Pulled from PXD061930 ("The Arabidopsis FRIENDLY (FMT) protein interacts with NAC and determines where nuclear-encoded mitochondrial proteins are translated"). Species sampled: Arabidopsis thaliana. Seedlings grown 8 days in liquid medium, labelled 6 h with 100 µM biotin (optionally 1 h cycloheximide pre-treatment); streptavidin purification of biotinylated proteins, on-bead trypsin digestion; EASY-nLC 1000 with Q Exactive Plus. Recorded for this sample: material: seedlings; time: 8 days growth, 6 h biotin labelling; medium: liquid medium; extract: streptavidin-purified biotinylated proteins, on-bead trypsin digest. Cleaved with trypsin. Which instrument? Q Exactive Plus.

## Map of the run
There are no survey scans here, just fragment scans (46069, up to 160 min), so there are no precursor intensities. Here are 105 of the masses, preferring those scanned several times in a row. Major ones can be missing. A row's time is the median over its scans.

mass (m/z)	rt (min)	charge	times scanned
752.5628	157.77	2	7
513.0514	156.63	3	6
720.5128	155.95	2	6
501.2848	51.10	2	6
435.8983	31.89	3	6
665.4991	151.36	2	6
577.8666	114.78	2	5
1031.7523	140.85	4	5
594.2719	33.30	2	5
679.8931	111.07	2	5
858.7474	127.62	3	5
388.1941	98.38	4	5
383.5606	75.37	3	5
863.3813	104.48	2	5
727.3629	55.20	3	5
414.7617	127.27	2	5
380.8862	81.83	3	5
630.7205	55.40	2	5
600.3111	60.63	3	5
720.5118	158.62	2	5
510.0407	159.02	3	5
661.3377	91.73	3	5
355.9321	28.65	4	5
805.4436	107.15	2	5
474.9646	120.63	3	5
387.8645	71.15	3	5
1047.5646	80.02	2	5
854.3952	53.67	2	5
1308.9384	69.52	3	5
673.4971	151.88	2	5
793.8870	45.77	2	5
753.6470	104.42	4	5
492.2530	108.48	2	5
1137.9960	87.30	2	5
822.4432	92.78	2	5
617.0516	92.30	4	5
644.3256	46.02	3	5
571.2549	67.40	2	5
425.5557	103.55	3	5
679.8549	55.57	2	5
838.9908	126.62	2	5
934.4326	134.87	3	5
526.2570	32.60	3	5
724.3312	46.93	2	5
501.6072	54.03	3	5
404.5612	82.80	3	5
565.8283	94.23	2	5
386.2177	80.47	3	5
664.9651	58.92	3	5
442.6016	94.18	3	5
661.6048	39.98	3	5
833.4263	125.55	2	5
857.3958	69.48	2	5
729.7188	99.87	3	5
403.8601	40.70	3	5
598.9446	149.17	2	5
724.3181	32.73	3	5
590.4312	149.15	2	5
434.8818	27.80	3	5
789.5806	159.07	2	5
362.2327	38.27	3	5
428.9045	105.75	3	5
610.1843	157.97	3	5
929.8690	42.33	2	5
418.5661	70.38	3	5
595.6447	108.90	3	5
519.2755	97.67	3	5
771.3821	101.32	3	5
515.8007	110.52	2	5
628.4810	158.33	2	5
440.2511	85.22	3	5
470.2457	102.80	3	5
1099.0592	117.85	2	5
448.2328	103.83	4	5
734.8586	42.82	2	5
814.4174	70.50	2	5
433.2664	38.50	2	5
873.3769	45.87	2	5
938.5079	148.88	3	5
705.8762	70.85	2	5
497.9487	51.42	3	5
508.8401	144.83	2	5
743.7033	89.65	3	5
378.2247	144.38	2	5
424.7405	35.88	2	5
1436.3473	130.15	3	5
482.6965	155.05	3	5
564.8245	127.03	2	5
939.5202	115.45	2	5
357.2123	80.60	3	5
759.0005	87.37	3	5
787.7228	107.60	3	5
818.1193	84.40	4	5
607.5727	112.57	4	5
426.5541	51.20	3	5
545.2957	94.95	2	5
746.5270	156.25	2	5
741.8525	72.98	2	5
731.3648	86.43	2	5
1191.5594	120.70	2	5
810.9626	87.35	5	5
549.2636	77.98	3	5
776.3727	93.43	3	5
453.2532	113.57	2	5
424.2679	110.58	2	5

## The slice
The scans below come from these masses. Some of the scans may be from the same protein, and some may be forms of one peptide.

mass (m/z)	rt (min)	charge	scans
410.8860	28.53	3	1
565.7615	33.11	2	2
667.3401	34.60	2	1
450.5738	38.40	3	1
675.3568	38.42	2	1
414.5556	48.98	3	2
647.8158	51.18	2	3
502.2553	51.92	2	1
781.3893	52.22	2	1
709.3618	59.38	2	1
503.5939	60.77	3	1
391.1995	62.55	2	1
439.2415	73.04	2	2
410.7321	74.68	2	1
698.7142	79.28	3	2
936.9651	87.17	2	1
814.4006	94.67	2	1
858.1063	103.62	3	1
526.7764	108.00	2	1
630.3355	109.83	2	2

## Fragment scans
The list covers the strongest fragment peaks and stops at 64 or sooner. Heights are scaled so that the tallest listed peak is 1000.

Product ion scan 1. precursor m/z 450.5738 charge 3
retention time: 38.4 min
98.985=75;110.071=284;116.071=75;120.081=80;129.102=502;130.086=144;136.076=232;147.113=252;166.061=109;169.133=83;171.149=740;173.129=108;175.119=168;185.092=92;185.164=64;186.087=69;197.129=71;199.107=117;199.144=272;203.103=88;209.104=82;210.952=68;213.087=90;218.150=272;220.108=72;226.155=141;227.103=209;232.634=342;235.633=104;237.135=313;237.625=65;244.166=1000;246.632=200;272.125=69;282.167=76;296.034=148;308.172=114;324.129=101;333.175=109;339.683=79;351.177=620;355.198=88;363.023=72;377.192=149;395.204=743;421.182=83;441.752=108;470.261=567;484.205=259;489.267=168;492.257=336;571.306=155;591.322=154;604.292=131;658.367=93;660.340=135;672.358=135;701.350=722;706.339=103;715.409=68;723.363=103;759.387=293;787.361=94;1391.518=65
Peptide call: VHASPVSTTPEPK [99%]
Protein: Serine/threonine-protein kinase Nek5 (NEK5, Q0WPH8)
Labelled peaks:
y2: 244.166
b4: 395.204
y4: 470.261
y1-H2O: 129.102
b5: 492.257
b2: 237.135
y7: 759.387
immonium H: 110.071
y1: 147.113
int PE: 227.103
b5(2+): 246.632
y5: 571.306
b6: 591.322
b4-H2O: 377.192
y1-NH3: 130.086
y2-H2O: 226.155
b7-H2O: 660.340
y6: 672.358
int TP: 199.107
b3: 308.172
y4(2+): 235.633
int SP: 185.092
int TT: 203.103
y3-H2O: 355.198
int PV-CO: 169.133
int HA: 209.104
b7(2+): 339.683
int PV: 197.129
b5-H2O(2+): 237.625

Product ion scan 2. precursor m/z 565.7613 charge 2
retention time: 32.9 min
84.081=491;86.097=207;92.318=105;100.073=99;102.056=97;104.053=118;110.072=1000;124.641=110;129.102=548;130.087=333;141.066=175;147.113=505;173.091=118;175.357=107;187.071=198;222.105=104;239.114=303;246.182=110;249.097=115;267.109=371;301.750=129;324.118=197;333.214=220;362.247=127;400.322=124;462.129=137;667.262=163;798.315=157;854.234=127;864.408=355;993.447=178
Peptide call: HEAEEAMSVK [99%]
Protein: Serine/threonine-protein kinase Nek5 (NEK5, Q0WPH8)
Labelled peaks:
immonium H: 110.072
y1-H2O: 129.102
y1: 147.113
immonium K-NH3: 84.081
b2: 267.109
y8: 864.408
y1-NH3: 130.087
a2: 239.114
y3: 333.214
y9: 993.447
b6: 667.262
b7: 798.315
immonium M: 104.053
b2-H2O: 249.097
y2: 246.182
immonium E: 102.056

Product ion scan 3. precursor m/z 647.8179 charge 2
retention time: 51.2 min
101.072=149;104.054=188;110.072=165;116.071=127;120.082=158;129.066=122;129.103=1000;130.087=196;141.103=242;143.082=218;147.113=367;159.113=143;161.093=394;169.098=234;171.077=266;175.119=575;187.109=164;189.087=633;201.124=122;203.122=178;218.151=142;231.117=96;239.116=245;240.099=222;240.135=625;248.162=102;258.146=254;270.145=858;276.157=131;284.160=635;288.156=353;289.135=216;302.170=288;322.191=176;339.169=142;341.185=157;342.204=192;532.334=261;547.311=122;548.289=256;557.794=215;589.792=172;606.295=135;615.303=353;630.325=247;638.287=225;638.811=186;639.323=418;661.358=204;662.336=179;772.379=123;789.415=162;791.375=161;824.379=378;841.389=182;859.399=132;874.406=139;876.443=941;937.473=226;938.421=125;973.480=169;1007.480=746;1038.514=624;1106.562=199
Peptide call: TSVMSQNSALEK [99%]
Protein: Serine/threonine-protein kinase Nek5 (NEK5, Q0WPH8)
Labelled peaks:
y1-H2O: 129.103
y8: 876.443
b3-H2O: 270.145
y9: 1007.480
b2: 189.087
a2: 161.093
y1: 147.113
b3: 288.156
b2-H2O: 171.077
y2-H2O: 258.146
y6: 661.358
y10: 1106.562
y1-NH3: 130.087
immonium M: 104.054
p-H2O(2+): 638.811
y7: 789.415
immonium Q: 101.072
y2: 276.157
y7-NH3: 772.379
y5: 547.311

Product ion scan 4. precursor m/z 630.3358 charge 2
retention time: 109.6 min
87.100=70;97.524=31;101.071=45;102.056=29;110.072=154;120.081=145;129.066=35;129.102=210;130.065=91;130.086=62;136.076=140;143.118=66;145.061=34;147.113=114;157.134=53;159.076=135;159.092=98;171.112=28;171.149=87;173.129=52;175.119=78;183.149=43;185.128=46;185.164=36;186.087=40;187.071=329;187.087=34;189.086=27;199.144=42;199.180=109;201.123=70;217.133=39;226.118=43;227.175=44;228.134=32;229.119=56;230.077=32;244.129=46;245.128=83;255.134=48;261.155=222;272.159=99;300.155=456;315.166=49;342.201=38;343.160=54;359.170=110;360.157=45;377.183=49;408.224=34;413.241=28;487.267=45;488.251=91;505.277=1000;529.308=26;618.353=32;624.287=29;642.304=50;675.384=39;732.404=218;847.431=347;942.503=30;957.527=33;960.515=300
Peptide call: DAILDGGIPFNK [99%]
Protein: Flavone 3'-O-methyltransferase 1 (OMT1, Q9FK25)
Labelled peaks:
y4: 505.277
b3: 300.155
y8: 847.431
b2: 187.071
y9: 960.515
y2: 261.155
y7: 732.404
y1-H2O: 129.102
immonium F: 120.081
a2: 159.076
y1: 147.113
int PFN: 359.170
int IL-CO: 199.180
a3: 272.159
y4-NH3: 488.251
int PF: 245.128
int LD-CO: 201.123
int GI-CO: 143.118
y1-NH3: 130.086
int LD: 229.119
int LDGG: 343.160
int AI-CO: 157.134
b7: 642.304
y2-NH3: 244.129
int AI: 185.128
y4-H2O: 487.267
int IL: 227.175
y6: 675.384
int PF-CO: 217.133
int ILD: 342.201
y3: 408.224
int DGG: 230.077
int GGI: 228.134
y9-H2O: 942.503
int GI: 171.112
b4: 413.241

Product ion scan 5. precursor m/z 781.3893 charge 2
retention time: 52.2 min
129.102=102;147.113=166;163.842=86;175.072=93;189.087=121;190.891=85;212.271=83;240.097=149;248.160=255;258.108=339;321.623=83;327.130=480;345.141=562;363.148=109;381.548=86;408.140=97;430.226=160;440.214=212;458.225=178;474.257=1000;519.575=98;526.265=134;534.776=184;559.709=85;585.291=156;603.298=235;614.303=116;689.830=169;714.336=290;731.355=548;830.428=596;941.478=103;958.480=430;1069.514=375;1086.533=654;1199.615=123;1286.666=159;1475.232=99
Peptide call: SSTSIQQVQEPETK [99%]
Protein: hypothetical protein (AT9943_LOCUS21925, A0A7G2FFF3)
Labelled peaks:
y4: 474.257
y9: 1086.533
y7: 830.428
b4-H2O: 345.141
y6: 731.355
y8: 958.480
y9-NH3: 1069.514
b3-H2O: 258.108
b7-H2O: 714.336
y2: 248.160
y5: 603.298
y9-H2O(2+): 534.776
b5-H2O: 458.225
y1: 147.113
int TSIQ: 430.226
y11: 1286.666
y5-H2O: 585.291
y10: 1199.615
int ST: 189.087
b4: 363.148
b9-H2O: 941.478
y1-H2O: 129.102
b2: 175.072

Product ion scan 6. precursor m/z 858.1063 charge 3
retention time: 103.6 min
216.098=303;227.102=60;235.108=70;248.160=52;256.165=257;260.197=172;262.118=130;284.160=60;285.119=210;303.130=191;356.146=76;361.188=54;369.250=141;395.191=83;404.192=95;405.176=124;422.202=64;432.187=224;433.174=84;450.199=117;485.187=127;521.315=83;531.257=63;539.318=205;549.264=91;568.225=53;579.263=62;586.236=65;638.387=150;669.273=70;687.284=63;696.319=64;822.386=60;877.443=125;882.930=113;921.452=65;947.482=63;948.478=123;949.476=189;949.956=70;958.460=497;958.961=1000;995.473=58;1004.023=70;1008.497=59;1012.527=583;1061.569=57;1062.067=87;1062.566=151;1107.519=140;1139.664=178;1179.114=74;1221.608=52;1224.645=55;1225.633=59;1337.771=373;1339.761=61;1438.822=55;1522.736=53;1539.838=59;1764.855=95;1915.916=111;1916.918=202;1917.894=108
Peptide call: TNSFVPEEETTPTPPVKETLDIK [90%]
Protein: Serine/threonine-protein kinase Nek5 (NEK5, Q0WPH8)
Labelled peaks:
y18(2+): 1012.527
y12: 1337.771
b2: 216.098
b4-H2O: 432.187
b3-H2O: 285.119
b3: 303.130
y10: 1139.664
y2: 260.197
y19(2+) 13C: 1062.566
int PEEE: 485.187
b4: 450.199
b5: 549.264
y19(2+): 1062.067
b4-NH3: 433.174
int PEE: 356.146
y21(2+): 1179.114
y18-NH3(2+): 1004.023
int PEEET: 586.236
a4: 422.202
int PEEETT: 687.284
b5-H2O: 531.257
y13: 1438.822

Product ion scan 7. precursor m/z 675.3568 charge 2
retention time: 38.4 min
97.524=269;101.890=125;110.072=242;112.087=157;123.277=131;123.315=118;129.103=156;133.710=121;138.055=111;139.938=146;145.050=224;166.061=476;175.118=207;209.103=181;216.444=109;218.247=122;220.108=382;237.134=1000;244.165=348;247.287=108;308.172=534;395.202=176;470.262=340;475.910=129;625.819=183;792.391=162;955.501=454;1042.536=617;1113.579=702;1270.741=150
Same neutral mass as scan 1, at another charge and at about the same time. Recurring here: that scan's b2, b3, b4, y2 and y4.
Peptide call: VHASPVSTTPEPK [99%]
Protein: Serine/threonine-protein kinase Nek5 (NEK5, Q0WPH8)
Labelled peaks:
b2: 237.134
y11: 1113.579
y10: 1042.536
b3: 308.172
y9: 955.501
y2: 244.165
y4: 470.262
immonium H: 110.072
y12(2+): 625.819
int HA: 209.103
b4: 395.202
y1-H2O: 129.103

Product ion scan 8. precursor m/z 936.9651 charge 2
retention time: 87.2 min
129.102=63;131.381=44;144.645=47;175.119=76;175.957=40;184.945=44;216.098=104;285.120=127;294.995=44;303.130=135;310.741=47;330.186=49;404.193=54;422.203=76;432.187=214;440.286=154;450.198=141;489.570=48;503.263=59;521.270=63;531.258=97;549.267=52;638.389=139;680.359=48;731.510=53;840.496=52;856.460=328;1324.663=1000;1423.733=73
Against scan 6, this peptide measures about 699.38 Da lighter. The peaks in common include that scan's b2, b3, b4 and b5. Shifted by that mass: that scan's y10 to 440.286 (y4 here), y12 to 638.389 (y6 here).
Peptide call: TNSFVPEEETTPTPPVK [90%]
Protein: Serine/threonine-protein kinase Nek5 (NEK5, Q0WPH8)
Labelled peaks:
y12: 1324.663
b4-H2O: 432.187
y4: 440.286
b4: 450.198
y6: 638.389
b3: 303.130
b3-H2O: 285.120
b2: 216.098
b5-H2O: 531.258
a4: 422.203
y13: 1423.733
a5: 521.270
y1-H2O: 129.102
b5: 549.267

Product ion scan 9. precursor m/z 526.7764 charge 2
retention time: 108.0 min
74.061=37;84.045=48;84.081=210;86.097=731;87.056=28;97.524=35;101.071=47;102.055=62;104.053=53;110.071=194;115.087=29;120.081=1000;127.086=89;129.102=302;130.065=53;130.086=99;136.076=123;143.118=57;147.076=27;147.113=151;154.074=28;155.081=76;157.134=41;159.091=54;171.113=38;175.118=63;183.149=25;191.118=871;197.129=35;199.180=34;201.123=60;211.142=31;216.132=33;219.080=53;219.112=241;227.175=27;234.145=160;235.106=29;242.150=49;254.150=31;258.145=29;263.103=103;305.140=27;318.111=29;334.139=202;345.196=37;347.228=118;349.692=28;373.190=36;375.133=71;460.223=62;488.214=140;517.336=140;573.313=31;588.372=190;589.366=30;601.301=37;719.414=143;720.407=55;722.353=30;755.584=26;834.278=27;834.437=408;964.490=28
Peptide call: AFDMAGLISK [99%]
Protein: Serine/threonine-protein kinase Nek5 (NEK5, Q0WPH8)
Labelled peaks:
immonium F: 120.081
a2: 191.118
immonium L/I: 86.097
y8: 834.437
y1-H2O: 129.102
b2: 219.112
immonium K-NH3: 84.081
b3: 334.139
y6: 588.372
y2: 234.145
y1: 147.113
y7: 719.414
y5: 517.336
y3: 347.228
int FD: 263.103
y1-NH3: 130.086
int DMAG: 375.133
int IS: 201.123
int GL-CO: 143.118
immonium M: 104.053
int AGL: 242.150
int GL: 171.113
int MAGL: 373.190
int LI-CO: 199.180
y2-H2O: 216.132
int FD-CO: 235.106
int DMA: 318.111
y9-NH3: 964.490
int LI: 227.175

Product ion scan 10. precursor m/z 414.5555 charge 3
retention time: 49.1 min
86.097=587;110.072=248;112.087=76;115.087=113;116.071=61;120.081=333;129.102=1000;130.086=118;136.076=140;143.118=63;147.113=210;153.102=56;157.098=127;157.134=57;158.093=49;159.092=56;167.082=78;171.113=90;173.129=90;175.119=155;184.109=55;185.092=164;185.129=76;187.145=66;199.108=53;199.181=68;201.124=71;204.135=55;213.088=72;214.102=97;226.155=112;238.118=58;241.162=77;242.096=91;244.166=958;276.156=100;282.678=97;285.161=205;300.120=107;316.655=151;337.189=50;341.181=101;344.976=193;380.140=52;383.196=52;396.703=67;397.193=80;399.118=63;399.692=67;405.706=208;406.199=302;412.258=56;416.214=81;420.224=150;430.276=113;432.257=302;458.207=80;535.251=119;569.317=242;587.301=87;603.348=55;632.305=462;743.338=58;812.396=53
Peptide call: VKPSPTPDSWK [90%]
Protein: ATPase 2, plasma membrane-type (AHA2, P19456) (or a close relative)
Labelled peaks:
y1-H2O: 129.102
y5: 632.305
y1: 147.113
y5(2+): 316.655
y3: 420.224
y4: 535.251
y1-NH3: 130.086
immonium W: 159.092
b4: 412.258
y7-H2O: 812.396

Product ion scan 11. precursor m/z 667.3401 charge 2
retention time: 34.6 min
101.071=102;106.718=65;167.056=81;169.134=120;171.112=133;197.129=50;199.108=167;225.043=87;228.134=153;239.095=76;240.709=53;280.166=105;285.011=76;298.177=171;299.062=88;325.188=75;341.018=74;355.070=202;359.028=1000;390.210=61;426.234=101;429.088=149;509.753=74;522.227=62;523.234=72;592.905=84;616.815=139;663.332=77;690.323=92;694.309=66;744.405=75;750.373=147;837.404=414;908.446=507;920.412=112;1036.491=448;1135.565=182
Peptide call: TPVQASSSSVQSR [99%]
Protein: RING-type E3 ubiquitin transferase (AT9943_LOCUS14288, A0A7G2EW26)
Labelled peaks:
y9: 908.446
y10: 1036.491
y8: 837.404
y11: 1135.565
b3: 298.177
b2: 199.108
int VQ: 228.134
y7: 750.373
y12(2+): 616.815
a2: 171.112
int PV-CO: 169.134
b3-H2O: 280.166
immonium Q: 101.071
b4: 426.234
int PVQ: 325.188
y10-H2O(2+): 509.753
y3: 390.210
int PV: 197.129

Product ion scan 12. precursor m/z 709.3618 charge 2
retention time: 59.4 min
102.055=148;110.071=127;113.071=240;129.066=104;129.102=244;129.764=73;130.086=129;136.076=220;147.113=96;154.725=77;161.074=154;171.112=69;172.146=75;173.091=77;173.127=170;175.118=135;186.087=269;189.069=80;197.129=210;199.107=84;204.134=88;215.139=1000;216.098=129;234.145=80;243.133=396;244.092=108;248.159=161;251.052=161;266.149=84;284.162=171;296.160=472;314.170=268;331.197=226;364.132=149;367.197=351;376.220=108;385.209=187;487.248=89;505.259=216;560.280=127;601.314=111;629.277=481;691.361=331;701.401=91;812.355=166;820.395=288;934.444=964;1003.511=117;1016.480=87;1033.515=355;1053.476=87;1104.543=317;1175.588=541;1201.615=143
Peptide call: EIAAVNESVEQTK [99%]
Protein: WEB family protein At5g55860 (At5g55860, Q9LVQ4)
Labelled peaks:
a2: 215.139
y8: 934.444
y11: 1175.588
b3-H2O: 296.160
b2: 243.133
y9: 1033.515
b4-H2O: 367.197
y6: 691.361
y10: 1104.543
y7: 820.395
b3: 314.170
y1-H2O: 129.102
y4: 505.259
b4: 385.209
y2: 248.159
a1: 102.055
y1-NH3: 130.086
int NE-CO: 216.098
y3: 376.220
int NE: 244.092
y1: 147.113
y4-H2O: 487.248
y9-NH3: 1016.480
int AV: 171.112

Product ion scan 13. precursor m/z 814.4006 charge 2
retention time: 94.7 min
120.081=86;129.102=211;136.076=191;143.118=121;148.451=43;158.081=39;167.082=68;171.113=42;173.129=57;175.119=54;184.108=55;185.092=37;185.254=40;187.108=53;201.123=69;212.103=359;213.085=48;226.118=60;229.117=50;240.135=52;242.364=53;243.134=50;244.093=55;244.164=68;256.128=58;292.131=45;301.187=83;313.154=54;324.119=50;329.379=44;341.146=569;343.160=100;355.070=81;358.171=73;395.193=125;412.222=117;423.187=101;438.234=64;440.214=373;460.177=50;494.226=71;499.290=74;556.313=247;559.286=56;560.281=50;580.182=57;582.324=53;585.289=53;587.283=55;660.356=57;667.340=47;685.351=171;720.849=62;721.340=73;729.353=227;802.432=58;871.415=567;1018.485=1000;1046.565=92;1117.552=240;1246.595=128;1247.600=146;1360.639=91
Peptide call: GLPNEVFGEEGPTGPK [99%]
Protein: Vacuolar protein sorting-associated protein 62 (At2g44230, A0A654F1S3)
Labelled peaks:
y10: 1018.485
int PNE: 341.146
y9: 871.415
int PNEV: 440.214
int PN: 212.103
y6: 556.313
y11: 1117.552
y14(2+): 729.353
y1-H2O: 129.102
y7: 685.351
y12 13C: 1247.600
y12: 1246.595
a2: 143.118
int NEV: 343.160
y13: 1360.639
immonium F: 120.081
y3: 301.187
y5: 499.290
b5-NH3: 494.226
int EV-CO: 201.123
y2: 244.164
int GPT: 256.128
y11(2+): 559.286
int PN-CO: 184.108
int PNEVF: 587.283
int NE: 244.093
int EV: 229.117
y7-H2O: 667.340
b2: 171.113

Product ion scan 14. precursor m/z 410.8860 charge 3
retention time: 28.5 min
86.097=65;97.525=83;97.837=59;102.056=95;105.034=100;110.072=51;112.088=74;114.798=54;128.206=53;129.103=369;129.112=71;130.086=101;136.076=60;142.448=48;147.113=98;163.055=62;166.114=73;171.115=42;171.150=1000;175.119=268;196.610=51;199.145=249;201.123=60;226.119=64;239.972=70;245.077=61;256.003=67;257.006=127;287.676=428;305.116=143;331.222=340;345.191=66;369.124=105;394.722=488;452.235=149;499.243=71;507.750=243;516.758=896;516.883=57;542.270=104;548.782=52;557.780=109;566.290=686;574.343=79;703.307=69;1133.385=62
Peptide call: VVEDVDKDRR [99%]
Protein: Cullin-1 (CUL1, Q94AH6) (or a close relative)
Labelled peaks:
a2: 171.150
y8(2+): 516.758
y9(2+): 566.290
y6(2+): 394.722
y4(2+): 287.676
y2: 331.222
y1: 175.119
b2: 199.145
y8-H2O(2+): 507.750
y7(2+): 452.235
y9-NH3(2+): 557.780
immonium E: 102.056
y4: 574.343
immonium R-NH3: 112.088
y2(2+): 166.114
y5(2+): 345.191
int ED: 245.077

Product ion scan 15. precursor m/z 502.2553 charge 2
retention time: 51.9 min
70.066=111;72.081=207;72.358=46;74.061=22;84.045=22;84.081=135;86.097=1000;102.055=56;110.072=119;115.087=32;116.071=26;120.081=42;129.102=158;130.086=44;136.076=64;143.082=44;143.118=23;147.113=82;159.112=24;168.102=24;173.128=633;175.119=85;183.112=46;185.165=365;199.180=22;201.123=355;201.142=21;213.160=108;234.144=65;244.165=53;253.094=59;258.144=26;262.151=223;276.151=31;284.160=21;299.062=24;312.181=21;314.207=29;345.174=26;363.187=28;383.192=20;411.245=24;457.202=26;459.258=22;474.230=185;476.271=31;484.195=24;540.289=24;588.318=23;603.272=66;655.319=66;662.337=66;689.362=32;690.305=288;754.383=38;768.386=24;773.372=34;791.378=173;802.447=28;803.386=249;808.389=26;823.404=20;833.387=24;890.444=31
Peptide call: SIISEPDSR [99%]
Protein: Serine/threonine-protein kinase Nek5 (NEK5, Q0WPH8)
Labelled peaks:
immonium L/I: 86.097
a2: 173.128
b2: 201.123
y6: 690.305
y7: 803.386
y2: 262.151
y4: 474.230
immonium P: 70.066
y1: 175.119
y5: 603.272
immonium E: 102.055
b2-H2O: 183.112
b3: 314.207
y4-NH3: 457.202
immonium E-H2O: 84.045

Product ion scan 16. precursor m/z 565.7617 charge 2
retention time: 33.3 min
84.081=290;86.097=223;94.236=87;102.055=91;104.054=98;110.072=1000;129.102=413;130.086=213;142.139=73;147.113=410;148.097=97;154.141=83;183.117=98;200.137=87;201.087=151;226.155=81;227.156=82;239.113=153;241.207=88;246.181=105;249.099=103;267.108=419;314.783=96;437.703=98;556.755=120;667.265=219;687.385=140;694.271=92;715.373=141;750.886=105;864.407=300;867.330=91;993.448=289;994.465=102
The same precursor as scan 2 and at about the same time. The peaks in common include scan 2's b2, b6, y1, y2, y8 and y9.
Peptide call: HEAEEAMSVK [99%]
Protein: Serine/threonine-protein kinase Nek5 (NEK5, Q0WPH8)
Labelled peaks:
immonium H: 110.072
b2: 267.108
y1-H2O: 129.102
y1: 147.113
y8: 864.407
immonium K-NH3: 84.081
y9: 993.448
b6: 667.265
y1-NH3: 130.086
a2: 239.113
int EA: 201.087
p-H2O(2+): 556.755
y2: 246.181
b2-H2O: 249.099
immonium M: 104.054
b8-H2O: 867.330
immonium E: 102.055

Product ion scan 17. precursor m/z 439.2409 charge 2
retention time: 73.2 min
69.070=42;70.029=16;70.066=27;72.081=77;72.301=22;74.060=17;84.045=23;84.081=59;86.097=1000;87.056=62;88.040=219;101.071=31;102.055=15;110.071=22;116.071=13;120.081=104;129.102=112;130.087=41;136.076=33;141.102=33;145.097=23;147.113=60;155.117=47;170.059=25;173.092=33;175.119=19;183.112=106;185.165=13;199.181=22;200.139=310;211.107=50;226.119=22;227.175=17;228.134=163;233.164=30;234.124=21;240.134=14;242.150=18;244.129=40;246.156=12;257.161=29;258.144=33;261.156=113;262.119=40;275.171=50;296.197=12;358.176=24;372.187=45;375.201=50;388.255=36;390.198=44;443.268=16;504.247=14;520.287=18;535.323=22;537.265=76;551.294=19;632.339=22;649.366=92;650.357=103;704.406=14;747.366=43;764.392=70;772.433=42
Peptide call: INLFENK [50%]; LNLFENK [50%]
Protein: ATPase 2, plasma membrane-type (AHA2, P19456)
Labelled peaks (best match):
immonium L/I: 86.097
a2: 200.139
b2: 228.134
y2: 261.156
y1-H2O: 129.102
immonium F: 120.081
y4: 537.265
y6: 764.392
immonium N: 87.056
y1: 147.113
immonium K-NH3: 84.081
b2-NH3: 211.107
int NLF: 375.201
y3-H2O: 372.187
y3: 390.198
y6-NH3: 747.366
y1-NH3: 130.087
y2-NH3: 244.129
immonium E-H2O: 84.045
y5-H2O: 632.339
immonium E: 102.055
int NLFE: 504.247

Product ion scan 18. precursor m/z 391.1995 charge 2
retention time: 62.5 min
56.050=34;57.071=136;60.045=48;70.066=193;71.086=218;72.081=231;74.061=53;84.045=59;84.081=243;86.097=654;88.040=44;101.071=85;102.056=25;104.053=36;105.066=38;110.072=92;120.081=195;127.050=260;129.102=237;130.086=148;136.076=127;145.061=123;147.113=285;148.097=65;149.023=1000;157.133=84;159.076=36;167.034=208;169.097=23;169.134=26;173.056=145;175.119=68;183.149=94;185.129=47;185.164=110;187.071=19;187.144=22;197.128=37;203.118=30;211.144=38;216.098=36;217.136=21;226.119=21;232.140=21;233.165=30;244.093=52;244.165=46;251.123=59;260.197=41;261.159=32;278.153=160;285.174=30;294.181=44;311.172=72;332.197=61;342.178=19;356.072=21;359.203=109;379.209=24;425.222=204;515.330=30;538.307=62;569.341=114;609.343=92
Peptide call: GDAIFMK [99%]
Protein: Flavone 3'-O-methyltransferase 1 (OMT1, Q9FK25)
Labelled peaks:
immonium L/I: 86.097
y1: 147.113
immonium K-NH3: 84.081
y1-H2O: 129.102
y3: 425.222
immonium F: 120.081
y2: 278.153
y1-NH3: 130.086
b2: 173.056
a2: 145.061
y5: 609.343
y4: 538.307
int AIF: 332.197
b3: 244.093
immonium D: 88.040
immonium M: 104.053
a3: 216.098

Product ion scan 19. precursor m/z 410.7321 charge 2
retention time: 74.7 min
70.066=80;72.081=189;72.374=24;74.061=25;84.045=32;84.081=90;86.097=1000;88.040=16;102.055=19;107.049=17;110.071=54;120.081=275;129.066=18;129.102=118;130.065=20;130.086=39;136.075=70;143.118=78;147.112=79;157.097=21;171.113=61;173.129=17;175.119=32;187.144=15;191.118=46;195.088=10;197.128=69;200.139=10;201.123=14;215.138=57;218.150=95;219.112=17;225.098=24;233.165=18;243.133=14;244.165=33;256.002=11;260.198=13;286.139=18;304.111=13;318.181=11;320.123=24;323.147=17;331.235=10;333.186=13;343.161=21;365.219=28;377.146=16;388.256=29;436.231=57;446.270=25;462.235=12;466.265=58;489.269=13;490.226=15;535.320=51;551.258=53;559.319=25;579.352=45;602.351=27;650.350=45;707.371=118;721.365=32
Peptide call: LGDFGLAK [98%]
Protein: Serine/threonine-protein kinase Nek5 (NEK5, Q0WPH8) (or a close relative)
Labelled peaks:
immonium L/I: 86.097
immonium F: 120.081
y7: 707.371
y1-H2O: 129.102
y2: 218.150
immonium K-NH3: 84.081
y1: 147.112
a2: 143.118
b2: 171.113
y5: 535.320
y6: 650.350
y1-NH3: 130.086
y4: 388.256
int GDF: 320.123
b3: 286.139
int GDFG: 377.146
immonium D: 88.040
b5: 490.226
y2-NH3: 201.123
a5: 462.235
int FGL: 318.181
y2-H2O: 200.139
y3: 331.235

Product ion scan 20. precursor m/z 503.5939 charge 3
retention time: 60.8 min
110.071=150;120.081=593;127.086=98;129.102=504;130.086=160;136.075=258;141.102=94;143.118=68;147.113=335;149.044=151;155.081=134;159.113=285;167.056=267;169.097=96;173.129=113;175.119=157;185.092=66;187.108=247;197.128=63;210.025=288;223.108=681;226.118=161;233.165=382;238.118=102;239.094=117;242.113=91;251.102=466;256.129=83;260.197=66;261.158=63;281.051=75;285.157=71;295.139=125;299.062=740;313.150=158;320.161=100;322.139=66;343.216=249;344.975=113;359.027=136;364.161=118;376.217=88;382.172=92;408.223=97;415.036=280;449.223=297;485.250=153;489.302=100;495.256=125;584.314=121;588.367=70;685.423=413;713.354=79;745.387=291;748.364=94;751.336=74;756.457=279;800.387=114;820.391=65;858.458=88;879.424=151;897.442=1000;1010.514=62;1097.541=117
Peptide call: VSGPASIPSEVSNHK [99%]
Protein: GBF-interacting protein 1-like (GIP1L, A4FVR1)
Labelled peaks:
y8: 897.442
y1-H2O: 129.102
y1: 147.113
y8(2+): 449.223
a2: 159.113
b2: 187.108
b3-H2O: 226.118
y1-NH3: 130.086
int SGPA: 313.150
y4: 485.250
y8-H2O: 879.424
immonium H: 110.071
y5: 584.314
y10: 1097.541
y7: 800.387
int PAS-H2O: 238.118
b2-H2O: 169.097
int SGP: 242.113
int PAS: 256.129
y6: 713.354
y9: 1010.514

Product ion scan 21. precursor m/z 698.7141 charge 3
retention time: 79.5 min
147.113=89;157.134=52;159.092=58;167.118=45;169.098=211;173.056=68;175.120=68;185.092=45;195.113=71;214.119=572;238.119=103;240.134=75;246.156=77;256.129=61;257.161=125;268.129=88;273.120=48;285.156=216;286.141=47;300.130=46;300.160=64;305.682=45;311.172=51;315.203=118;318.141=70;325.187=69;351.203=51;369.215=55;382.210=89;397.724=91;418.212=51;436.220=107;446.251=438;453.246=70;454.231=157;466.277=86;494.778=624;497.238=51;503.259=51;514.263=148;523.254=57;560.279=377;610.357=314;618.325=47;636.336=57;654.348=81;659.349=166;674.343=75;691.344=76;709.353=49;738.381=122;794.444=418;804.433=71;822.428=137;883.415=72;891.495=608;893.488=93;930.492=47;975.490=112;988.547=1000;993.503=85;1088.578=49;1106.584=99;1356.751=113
Peptide call: unassigned

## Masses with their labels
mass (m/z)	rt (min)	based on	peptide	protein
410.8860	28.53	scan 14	VVEDVDKDRR	CUL1 (or a close relative)
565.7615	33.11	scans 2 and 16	HEAEEAMSVK	NEK5
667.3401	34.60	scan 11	TPVQASSSSVQSR	RING-type E3 ubiquitin transferase (A0A7G2EW26)
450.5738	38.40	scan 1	VHASPVSTTPEPK	NEK5
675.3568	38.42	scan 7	VHASPVSTTPEPK	NEK5
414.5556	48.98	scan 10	VKPSPTPDSWK	AHA2 (or a close relative)
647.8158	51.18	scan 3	TSVMSQNSALEK	NEK5
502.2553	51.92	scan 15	SIISEPDSR	NEK5
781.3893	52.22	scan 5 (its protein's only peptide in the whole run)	SSTSIQQVQEPETK	hypothetical protein (A0A7G2FFF3) (rests on one peptide)
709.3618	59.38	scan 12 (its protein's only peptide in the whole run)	EIAAVNESVEQTK	At5g55860 (rests on one peptide)
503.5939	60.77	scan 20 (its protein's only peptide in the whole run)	VSGPASIPSEVSNHK	GIP1L (rests on one peptide)
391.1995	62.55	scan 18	GDAIFMK	OMT1
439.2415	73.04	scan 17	INLFENK (I or L uncertain)	AHA2
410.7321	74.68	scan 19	LGDFGLAK	NEK5 (or a close relative)
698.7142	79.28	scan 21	unknown	-
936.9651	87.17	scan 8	TNSFVPEEETTPTPPVK	NEK5
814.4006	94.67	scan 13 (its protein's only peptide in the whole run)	GLPNEVFGEEGPTGPK	Vacuolar protein sorting-associated protein 62 (A0A654F1S3) (rests on one peptide)
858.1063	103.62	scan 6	TNSFVPEEETTPTPPVKETLDIK	NEK5
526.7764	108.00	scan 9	AFDMAGLISK	NEK5
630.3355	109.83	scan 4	DAILDGGIPFNK	OMT1

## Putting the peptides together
- Scans 1, 2, 3, 6, 7, 8, 9, 15, 16 and 19: 8 peptides of Serine/threonine-protein kinase Nek5 (NEK5, Q0WPH8). These scans cover residues 149-156, 209-218, 492-501, 556-568, 737-748, 819-827 and 860-882 of its 956 residues. 1 of the peptides could also come from a close relative.
- Scans 4 and 18: 2 peptides of Flavone 3'-O-methyltransferase 1 (OMT1, Q9FK25). These scans cover residues 143-154 and 257-263 of its 363 residues.
- Scans 10 and 17: 2 peptides of ATPase 2, plasma membrane-type (AHA2, P19456). These scans cover residues 695-705 and 851-857 of its 948 residues. 1 of the peptides could also come from a close relative.